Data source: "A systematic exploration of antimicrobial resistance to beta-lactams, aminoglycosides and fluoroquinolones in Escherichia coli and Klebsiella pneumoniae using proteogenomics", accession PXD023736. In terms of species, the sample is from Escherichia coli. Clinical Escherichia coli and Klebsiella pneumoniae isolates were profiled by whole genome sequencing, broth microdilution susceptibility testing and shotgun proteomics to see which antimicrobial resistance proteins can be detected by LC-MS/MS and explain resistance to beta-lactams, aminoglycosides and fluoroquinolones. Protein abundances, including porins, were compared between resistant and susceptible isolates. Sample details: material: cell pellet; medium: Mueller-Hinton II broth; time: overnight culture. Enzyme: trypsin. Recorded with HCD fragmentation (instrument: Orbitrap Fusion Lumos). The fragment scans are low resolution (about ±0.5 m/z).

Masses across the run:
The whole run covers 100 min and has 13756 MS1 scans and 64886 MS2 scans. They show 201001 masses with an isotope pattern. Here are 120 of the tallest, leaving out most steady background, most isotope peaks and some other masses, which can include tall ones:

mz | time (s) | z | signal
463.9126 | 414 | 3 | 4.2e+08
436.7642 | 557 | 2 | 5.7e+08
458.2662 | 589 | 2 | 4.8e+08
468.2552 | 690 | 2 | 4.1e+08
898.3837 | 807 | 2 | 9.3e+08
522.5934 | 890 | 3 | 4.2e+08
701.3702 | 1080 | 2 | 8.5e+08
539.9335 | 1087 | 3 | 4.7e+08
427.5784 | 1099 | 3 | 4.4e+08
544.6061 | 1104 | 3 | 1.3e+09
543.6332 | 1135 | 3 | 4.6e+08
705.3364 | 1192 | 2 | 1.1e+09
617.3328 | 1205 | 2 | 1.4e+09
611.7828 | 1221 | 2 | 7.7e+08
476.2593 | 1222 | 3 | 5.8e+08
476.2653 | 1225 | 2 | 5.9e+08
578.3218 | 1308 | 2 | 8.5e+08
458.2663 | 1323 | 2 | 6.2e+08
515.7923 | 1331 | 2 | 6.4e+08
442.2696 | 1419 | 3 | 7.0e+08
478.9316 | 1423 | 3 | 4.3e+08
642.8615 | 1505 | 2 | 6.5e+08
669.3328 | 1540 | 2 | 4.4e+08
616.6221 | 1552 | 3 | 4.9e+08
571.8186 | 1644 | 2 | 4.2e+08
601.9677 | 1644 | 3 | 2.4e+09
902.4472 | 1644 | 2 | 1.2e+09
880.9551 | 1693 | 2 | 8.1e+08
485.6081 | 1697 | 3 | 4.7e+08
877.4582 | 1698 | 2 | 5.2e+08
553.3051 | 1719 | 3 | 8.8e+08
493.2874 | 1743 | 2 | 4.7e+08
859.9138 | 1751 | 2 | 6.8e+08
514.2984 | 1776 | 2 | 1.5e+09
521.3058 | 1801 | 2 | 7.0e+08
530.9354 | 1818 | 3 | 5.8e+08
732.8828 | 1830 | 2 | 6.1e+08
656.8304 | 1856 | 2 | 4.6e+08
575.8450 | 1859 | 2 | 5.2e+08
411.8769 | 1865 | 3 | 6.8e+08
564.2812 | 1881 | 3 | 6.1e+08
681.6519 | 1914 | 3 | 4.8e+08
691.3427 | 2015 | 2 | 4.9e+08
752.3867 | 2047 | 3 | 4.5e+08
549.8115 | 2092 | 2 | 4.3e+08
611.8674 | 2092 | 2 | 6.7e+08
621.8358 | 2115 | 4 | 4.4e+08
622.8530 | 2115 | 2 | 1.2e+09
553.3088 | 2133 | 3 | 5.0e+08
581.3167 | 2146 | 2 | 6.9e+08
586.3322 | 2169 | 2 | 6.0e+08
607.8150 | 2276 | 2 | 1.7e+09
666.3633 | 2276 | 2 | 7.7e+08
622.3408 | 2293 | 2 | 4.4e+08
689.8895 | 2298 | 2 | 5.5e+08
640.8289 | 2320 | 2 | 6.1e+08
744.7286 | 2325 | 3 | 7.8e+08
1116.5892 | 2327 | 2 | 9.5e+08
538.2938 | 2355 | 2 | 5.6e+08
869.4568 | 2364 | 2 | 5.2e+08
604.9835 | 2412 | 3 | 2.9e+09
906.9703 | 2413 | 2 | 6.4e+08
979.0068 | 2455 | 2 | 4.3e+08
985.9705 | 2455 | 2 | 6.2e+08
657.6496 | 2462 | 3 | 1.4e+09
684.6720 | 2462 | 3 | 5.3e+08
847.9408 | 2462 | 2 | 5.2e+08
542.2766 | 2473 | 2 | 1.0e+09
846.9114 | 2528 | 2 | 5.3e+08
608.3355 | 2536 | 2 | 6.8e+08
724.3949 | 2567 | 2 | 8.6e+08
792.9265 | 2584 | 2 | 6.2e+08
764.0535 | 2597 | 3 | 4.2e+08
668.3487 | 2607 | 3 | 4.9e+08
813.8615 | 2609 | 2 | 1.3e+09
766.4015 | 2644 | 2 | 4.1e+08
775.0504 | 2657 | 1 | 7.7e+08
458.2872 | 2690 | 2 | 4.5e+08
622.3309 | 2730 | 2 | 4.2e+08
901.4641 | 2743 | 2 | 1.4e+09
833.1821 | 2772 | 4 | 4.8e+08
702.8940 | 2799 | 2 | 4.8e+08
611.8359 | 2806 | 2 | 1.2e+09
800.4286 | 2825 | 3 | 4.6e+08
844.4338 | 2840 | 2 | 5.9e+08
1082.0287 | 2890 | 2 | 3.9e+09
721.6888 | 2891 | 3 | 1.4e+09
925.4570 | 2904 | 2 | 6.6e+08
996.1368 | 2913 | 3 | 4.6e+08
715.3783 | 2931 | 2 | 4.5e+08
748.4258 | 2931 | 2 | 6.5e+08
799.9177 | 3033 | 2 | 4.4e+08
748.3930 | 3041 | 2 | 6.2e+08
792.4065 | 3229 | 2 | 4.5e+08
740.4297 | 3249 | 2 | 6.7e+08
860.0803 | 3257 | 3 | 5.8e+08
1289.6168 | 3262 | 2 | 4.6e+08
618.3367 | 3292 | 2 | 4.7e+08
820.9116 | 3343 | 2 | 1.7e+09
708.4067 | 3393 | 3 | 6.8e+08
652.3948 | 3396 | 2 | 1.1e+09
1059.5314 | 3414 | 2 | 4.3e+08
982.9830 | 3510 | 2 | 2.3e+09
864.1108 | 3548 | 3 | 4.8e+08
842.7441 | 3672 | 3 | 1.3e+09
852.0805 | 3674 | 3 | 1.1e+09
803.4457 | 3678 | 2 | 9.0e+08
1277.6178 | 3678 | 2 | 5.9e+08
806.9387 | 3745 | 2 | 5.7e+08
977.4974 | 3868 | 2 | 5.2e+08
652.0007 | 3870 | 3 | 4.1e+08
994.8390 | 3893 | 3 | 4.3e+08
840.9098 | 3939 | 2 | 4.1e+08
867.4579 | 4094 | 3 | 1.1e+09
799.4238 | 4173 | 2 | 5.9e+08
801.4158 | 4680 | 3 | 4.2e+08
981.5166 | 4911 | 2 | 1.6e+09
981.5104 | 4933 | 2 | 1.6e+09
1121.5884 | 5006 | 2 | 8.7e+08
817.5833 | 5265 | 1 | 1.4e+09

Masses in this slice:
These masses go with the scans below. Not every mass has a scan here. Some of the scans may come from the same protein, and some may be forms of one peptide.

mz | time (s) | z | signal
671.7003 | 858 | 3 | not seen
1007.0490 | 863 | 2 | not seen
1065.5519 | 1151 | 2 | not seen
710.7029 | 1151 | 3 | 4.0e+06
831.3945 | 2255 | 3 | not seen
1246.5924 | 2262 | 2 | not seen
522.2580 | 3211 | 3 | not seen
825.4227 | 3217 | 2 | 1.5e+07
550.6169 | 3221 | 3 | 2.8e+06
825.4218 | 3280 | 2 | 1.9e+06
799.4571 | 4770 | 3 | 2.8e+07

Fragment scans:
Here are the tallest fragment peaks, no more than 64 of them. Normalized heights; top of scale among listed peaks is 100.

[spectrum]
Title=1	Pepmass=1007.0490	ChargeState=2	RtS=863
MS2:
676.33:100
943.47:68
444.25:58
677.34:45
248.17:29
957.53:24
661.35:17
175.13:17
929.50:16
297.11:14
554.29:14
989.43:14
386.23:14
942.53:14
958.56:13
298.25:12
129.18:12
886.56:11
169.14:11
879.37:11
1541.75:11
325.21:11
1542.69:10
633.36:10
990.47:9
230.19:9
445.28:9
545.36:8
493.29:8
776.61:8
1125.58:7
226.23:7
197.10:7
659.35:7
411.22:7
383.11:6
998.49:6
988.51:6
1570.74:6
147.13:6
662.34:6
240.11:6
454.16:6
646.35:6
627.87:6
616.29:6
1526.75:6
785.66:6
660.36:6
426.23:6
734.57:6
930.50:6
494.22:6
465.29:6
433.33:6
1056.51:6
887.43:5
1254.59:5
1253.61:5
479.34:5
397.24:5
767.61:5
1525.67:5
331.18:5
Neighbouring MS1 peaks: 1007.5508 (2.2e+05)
Annotation: 129.18 [y1-H2O+], 147.13 [y1+], 169.14 [b2+], 230.19 [y2-H2O+], 248.17 [y2+], 297.11 [a3+], 325.21 [b3+], 426.23 [y4-H2O+], 444.25 [y4+], 445.28 [y4+ iso1], 465.29 [a5+], 479.34 [b10++], 493.29 [b5+], 545.36 [y5+], 633.36 [a7+], 646.35 [y6+], 661.35 [b7+], 662.34 [b7+ iso1], 886.56 [b9+], 887.43 [b9+ iso1], 929.50 [a10+], 942.53 [y9-NH3+], 957.53 [b10+], 958.56 [b10+ iso1], 1056.51 [y10+], 1125.58 [b12+], 1253.61 [b13+], 1541.75 [a16+]
Putative peptide: APRPAPAPQAPAQNTTPVTK
Assignment confidence: secure, 99%
Source protein: Septum site-determining protein MinC (minC, Q8XDN0)

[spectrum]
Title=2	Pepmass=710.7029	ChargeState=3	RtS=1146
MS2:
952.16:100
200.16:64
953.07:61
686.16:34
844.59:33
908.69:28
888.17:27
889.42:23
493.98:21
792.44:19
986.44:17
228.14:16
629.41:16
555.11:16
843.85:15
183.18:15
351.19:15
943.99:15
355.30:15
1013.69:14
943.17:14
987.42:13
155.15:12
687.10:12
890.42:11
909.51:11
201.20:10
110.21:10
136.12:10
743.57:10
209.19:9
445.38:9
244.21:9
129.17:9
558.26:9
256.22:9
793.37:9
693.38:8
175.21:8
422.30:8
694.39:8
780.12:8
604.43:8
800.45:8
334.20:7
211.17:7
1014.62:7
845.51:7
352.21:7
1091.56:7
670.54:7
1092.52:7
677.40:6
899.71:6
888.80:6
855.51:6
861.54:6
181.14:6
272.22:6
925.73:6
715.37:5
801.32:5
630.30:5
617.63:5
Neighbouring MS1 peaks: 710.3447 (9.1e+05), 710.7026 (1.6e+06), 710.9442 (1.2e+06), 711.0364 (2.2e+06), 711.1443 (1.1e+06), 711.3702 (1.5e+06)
Annotation: 129.17 [y1-H2O+], 136.12 [imm. Y], 200.16 [a2+], 211.17 [b2-NH3+], 228.14 [b2+], 555.11 [y10++], 604.43 [y11++], 686.16 [y12++], 743.57 [y13++], 800.45 [y14++], 843.85 [y15++ or b15++], 855.51 [y8+], 908.69 [y16++], 943.17 [y17-H2O++], 952.16 [y17++]
Putative peptide: NLSESNDYVPRPASRPVTK
Assignment confidence: secure, 99%
Source protein: tRNA (guanine-N(7)-)-methyltransferase (trmB, P0A8I6)

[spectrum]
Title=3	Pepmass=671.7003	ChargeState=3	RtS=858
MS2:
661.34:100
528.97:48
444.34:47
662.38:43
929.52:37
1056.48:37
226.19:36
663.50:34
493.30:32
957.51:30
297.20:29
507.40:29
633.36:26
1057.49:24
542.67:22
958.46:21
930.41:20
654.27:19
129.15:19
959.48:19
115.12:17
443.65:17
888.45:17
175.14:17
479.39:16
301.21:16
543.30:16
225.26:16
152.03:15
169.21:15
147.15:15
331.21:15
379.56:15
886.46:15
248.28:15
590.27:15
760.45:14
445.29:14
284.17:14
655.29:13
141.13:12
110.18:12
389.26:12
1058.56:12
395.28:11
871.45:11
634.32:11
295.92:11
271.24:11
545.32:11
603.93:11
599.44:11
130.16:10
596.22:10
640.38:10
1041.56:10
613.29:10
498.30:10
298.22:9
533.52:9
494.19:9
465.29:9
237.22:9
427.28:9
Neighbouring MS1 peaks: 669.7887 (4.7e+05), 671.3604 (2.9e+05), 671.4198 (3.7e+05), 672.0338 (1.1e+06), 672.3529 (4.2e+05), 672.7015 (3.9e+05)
The same neutral mass as scan 1, in a different charge state and at about the same time. Shared peaks include that scan's b9+, b10+, b10++, y1+, y2+, y4+, y5+ and y10+.
Annotation: 141.13 [a2+], 147.15 [y1+], 169.21 [b2+], 248.28 [y2+], 295.92 [b6++], 297.20 [a3+], 331.21 [b7++], 427.28 [y4-NH3+], 444.34 [y4+], 445.29 [y4+ iso1], 465.29 [a5+], 479.39 [b10++], 493.30 [b5+], 494.19 [b5+ iso1], 528.97 [y10++], 545.32 [y5+], 590.27 [b6+], 633.36 [a7+], 661.34 [b7+], 662.38 [b7+ iso1], 760.45 [y7+], 871.45 [y8-NH3+], 886.46 [b9+], 888.45 [y8+], 957.51 [b10+], 958.46 [b10+ iso1], 959.48 [y9+], 1056.48 [y10+], 1057.49 [y10+ iso1]
Putative peptide: APRPAPAPQAPAQNTTPVTK
Assignment confidence: secure, 99%
Source protein: Septum site-determining protein MinC (minC, Q8XDN0)

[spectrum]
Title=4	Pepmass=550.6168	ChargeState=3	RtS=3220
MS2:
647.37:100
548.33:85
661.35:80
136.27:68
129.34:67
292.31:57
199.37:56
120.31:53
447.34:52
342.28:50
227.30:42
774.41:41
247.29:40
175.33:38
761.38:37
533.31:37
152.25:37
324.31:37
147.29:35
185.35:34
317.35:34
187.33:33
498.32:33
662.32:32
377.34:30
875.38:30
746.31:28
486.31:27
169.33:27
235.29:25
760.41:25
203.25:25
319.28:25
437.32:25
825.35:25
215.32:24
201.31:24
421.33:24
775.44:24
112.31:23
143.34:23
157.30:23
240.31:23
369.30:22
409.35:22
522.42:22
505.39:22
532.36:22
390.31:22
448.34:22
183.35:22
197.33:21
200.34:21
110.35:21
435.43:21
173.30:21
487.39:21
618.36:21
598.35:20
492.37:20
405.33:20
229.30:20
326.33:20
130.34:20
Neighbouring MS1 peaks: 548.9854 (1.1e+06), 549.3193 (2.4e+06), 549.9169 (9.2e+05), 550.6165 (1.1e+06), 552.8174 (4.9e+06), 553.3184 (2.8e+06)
Annotation: 136.27 [imm. Y], 147.29 [y1+], 319.28 [y3+], 390.31 [y4+], 447.34 [y5+], 448.34 [y5+ iso1], 486.31 [b9-H2O++], 522.42 [y11++], 548.33 [y6+], 661.35 [y7+], 662.32 [y7+ iso1], 746.31 [b7-NH3+], 774.41 [y8+], 775.44 [y8+ iso1]
Putative peptide: YDDNVGVIILTGAGDK
Assignment confidence: secure, 99%
Source protein: a variant or close relative of 1,4-dihydroxy-2-naphthoyl-CoA synthase (menB, P0ABU0)

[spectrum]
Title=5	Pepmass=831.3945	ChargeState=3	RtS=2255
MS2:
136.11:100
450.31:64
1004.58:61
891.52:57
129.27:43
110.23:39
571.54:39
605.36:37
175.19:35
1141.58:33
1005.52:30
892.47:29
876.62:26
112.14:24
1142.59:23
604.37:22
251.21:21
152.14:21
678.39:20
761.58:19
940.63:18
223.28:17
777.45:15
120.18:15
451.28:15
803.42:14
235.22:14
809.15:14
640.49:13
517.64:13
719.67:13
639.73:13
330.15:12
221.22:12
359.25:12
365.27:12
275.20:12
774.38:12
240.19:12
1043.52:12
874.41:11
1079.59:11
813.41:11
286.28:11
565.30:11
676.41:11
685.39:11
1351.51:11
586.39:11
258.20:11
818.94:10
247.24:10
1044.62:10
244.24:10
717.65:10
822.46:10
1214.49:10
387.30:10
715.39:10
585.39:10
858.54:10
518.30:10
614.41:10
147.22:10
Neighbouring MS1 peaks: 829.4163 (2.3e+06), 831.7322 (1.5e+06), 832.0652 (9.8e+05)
Annotation: 110.23 [imm. H], 120.18 [imm. F], 136.11 [imm. Y], 152.14 [y2++], 175.19 [y1+], 450.31 [y3+], 451.28 [y3+ iso1], 565.30 [y4+], 571.54 [y9++], 676.41 [b13++], 678.39 [y5+], 761.58 [y13++], 774.38 [y20+++], 777.45 [y6+], 818.94 [y14++], 858.54 [b16++], 876.62 [y15++], 891.52 [y7+], 892.47 [y7+ iso1], 940.63 [y16++], 1004.58 [y8+], 1005.52 [y8+ iso1], 1141.58 [y9+], 1142.59 [y9+ iso1], 1214.49 [b12+], 1351.51 [b13+]
Putative peptide: GDYGGYKDDSGVHHLNVLDFQR
Assignment confidence: secure, 99%
Source protein: 1,4-dihydroxy-2-naphthoyl-CoA synthase (menB, P0ABU0)

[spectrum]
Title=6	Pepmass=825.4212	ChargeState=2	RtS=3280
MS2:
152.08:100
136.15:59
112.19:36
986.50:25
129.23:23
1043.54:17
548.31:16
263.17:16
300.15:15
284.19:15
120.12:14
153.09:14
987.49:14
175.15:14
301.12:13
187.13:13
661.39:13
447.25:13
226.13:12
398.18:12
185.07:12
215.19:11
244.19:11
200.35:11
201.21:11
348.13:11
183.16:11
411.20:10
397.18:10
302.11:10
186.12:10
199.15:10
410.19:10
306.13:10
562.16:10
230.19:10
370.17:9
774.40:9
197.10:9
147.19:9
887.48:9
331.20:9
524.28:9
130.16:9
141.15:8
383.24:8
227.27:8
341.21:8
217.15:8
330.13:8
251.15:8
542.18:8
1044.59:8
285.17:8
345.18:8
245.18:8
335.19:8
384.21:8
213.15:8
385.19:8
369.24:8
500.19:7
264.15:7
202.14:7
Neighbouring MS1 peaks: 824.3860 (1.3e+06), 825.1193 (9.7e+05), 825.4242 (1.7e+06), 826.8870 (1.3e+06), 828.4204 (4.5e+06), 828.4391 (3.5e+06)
Same neutral mass as scan 4, in a different charge state. Recurring here: scan 4's y1+, y5+, y6+, y7+ and y8+.
Annotation: 147.19 [y1+], 244.19 [y2-H2O+], 251.15 [a2+], 447.25 [y5+], 548.31 [y6+], 661.39 [y7+], 774.40 [y8+], 887.48 [y9+], 986.50 [y10+], 987.49 [y10+ iso1], 1043.54 [y11+], 1044.59 [y11+ iso1]
Putative peptide: YDDNVGVIILTGAGDK
Assignment confidence: secure, 99%
Source protein: a variant or close relative of 1,4-dihydroxy-2-naphthoyl-CoA synthase (menB, P0ABU0)

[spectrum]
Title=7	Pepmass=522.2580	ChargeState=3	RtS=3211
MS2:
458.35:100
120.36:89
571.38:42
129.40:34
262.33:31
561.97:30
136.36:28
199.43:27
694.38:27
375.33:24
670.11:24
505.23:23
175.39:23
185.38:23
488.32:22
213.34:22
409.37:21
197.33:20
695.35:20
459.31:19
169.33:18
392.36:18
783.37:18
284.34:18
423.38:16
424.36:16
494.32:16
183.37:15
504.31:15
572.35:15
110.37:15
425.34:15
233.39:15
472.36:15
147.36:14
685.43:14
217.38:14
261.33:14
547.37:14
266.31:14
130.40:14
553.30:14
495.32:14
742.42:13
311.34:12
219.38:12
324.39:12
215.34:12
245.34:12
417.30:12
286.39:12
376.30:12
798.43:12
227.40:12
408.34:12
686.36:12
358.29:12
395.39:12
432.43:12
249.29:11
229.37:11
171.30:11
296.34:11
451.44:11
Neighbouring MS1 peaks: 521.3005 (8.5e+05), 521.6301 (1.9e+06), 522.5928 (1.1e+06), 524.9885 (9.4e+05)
Annotation: 120.36 [imm. F], 147.36 [y1+], 284.34 [y2+], 375.33 [b3+], 488.32 [b4+], 571.38 [y4+], 572.35 [y4+ iso1], 783.37 [y6+]
Putative peptide: M[+15.9949]VQLFFPDPW[+3.9949]HK
Assignment confidence: probable, 85%
Source protein: tRNA (guanine-N(7)-)-methyltransferase (trmB, P0A8I6)

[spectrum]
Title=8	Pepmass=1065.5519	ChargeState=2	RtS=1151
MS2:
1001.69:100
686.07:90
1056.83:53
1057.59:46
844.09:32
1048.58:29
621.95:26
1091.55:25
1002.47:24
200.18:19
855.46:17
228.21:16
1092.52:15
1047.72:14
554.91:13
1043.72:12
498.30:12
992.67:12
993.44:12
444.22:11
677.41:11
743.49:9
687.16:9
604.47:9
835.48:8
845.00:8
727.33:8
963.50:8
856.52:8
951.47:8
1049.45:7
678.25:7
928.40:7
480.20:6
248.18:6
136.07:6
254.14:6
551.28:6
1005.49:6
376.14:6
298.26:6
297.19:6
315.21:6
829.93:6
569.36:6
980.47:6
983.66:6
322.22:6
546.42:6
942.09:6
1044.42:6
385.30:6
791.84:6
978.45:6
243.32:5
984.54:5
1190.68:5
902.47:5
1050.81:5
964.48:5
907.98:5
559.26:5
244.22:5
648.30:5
The same neutral mass as scan 2, in a different charge state and at about the same time. Shared peaks include that scan's b2+, y8+, y10++, y11++, y12++ and y13++.
Annotation: 136.07 [imm. Y], 200.18 [a2+], 228.21 [b2+], 248.18 [y2+], 297.19 [b3-H2O+], 298.26 [b3-NH3+], 315.21 [b3+], 444.22 [b4+ or y4+], 554.91 [y10++], 604.47 [y11++], 686.07 [y12++], 743.49 [y13++], 844.09 [y15++ or b15++], 855.46 [y8+], 856.52 [y8+ iso1], 992.67 [b18++], 1005.49 [b9-NH3+], 1056.83 [precursor-H2O++], 1091.55 [y10-NH3+ or a10+], 1190.68 [y11-NH3+]
Putative peptide: NLSESNDYVPRPASRPVTK
Assignment confidence: secure, 99%
Source protein: tRNA (guanine-N(7)-)-methyltransferase (trmB, P0A8I6)

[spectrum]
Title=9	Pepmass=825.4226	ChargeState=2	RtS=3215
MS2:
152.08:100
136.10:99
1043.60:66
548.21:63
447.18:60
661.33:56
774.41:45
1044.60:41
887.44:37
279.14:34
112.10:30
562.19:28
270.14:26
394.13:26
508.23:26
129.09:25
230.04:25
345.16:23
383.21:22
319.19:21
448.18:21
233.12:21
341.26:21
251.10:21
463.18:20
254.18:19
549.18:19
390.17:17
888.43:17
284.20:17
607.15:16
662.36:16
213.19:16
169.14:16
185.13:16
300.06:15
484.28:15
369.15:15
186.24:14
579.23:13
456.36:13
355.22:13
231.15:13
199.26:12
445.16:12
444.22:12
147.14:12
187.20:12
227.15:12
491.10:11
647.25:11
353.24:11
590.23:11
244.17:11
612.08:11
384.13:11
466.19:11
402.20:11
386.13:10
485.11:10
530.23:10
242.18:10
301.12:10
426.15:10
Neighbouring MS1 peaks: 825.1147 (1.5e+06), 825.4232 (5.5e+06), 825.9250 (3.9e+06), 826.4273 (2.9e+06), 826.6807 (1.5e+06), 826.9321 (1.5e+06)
Same neutral mass as scan 4, at another charge and at about the same time. The peaks in common include scan 4's y1+, y3+, y4+, y5+, y6+, y7+ and y8+.
Annotation: 129.09 [y1-H2O+], 147.14 [y1+], 251.10 [a2+], 279.14 [b2+], 319.19 [y3+], 390.17 [y4+], 394.13 [b3+], 444.22 [y9++], 447.18 [y5+], 448.18 [y5+ iso1], 491.10 [b4-NH3+], 508.23 [b4+], 530.23 [y6-H2O+], 548.21 [y6+], 549.18 [y6+ iso1], 579.23 [a5+], 590.23 [b5-NH3+], 607.15 [b5+], 647.25 [b6-NH3+], 661.33 [y7+], 662.36 [y7+ iso1], 774.41 [y8+], 887.44 [y9+], 888.43 [y9+ iso1], 1043.60 [y11+], 1044.60 [y11+ iso1]
Putative peptide: YDDNVGVIILTGAGDK
Assignment confidence: secure, 99%
Source protein: a variant or close relative of 1,4-dihydroxy-2-naphthoyl-CoA synthase (menB, P0ABU0)

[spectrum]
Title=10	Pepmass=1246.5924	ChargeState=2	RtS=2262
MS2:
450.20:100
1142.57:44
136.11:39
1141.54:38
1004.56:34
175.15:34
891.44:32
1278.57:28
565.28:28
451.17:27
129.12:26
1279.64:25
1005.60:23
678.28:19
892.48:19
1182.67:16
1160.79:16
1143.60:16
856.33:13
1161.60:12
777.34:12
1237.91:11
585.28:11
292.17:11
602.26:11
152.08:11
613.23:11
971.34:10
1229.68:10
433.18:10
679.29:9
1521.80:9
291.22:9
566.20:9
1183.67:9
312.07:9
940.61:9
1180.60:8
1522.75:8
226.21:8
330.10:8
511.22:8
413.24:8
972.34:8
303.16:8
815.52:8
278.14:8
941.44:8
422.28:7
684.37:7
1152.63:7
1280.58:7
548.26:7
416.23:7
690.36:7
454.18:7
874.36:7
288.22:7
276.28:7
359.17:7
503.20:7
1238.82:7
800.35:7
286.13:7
Same neutral mass as scan 5, in a different charge state and at about the same time. The peaks in common include that scan's y3+, y4+, y5+, y6+, y7+, y8+, y9+ and y16++.
Annotation: 136.11 [imm. Y], 175.15 [y1+], 286.13 [y2-NH3+], 303.16 [y2+], 422.28 [a5+], 433.18 [y3-NH3+], 450.20 [y3+], 451.17 [y3+ iso1], 548.26 [y4-NH3+], 565.28 [y4+], 566.20 [y4+ iso1], 585.28 [a6+], 613.23 [b6+], 678.28 [y5+], 679.29 [y5+ iso1], 777.34 [y6+], 856.33 [b8+], 874.36 [y7-NH3+], 891.44 [y7+], 892.48 [y7+ iso1], 940.61 [y16++], 971.34 [b9+], 972.34 [b9+ iso1], 1004.56 [y8+], 1005.60 [y8+ iso1], 1141.54 [y9+], 1160.79 [y20++], 1278.57 [y10+], 1279.64 [y10+ iso1], 1521.80 [y13+], 1522.75 [y13+ iso1]
Putative peptide: GDYGGYKDDSGVHHLNVLDFQR
Assignment confidence: probable, 90%
Source protein: 1,4-dihydroxy-2-naphthoyl-CoA synthase (menB, P0ABU0)

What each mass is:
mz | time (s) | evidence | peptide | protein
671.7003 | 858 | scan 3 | APRPAPAPQAPAQNTTPVTK | minC
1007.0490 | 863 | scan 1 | APRPAPAPQAPAQNTTPVTK | minC
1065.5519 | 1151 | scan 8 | NLSESNDYVPRPASRPVTK | trmB
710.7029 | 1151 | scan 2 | NLSESNDYVPRPASRPVTK | trmB
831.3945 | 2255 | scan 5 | GDYGGYKDDSGVHHLNVLDFQR | menB
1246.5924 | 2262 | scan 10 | GDYGGYKDDSGVHHLNVLDFQR | menB
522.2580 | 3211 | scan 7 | M[+15.9949]VQLFFPDPW[+3.9949]HK | trmB
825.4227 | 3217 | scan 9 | YDDNVGVIILTGAGDK | a variant or close relative of menB
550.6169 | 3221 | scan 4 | YDDNVGVIILTGAGDK | a variant or close relative of menB
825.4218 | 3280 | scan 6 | YDDNVGVIILTGAGDK | a variant or close relative of menB
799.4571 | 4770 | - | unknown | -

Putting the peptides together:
- Scans 2, 7 and 8: 2 peptides of tRNA (guanine-N(7)-)-methyltransferase (trmB, P0A8I6). These scans cover residues 137-148 and 200-218 of its 239 residues.
- Scans 4, 5, 6, 9 and 10: 2 peptides of 1,4-dihydroxy-2-naphthoyl-CoA synthase (menB, P0ABU0) or of its close relatives.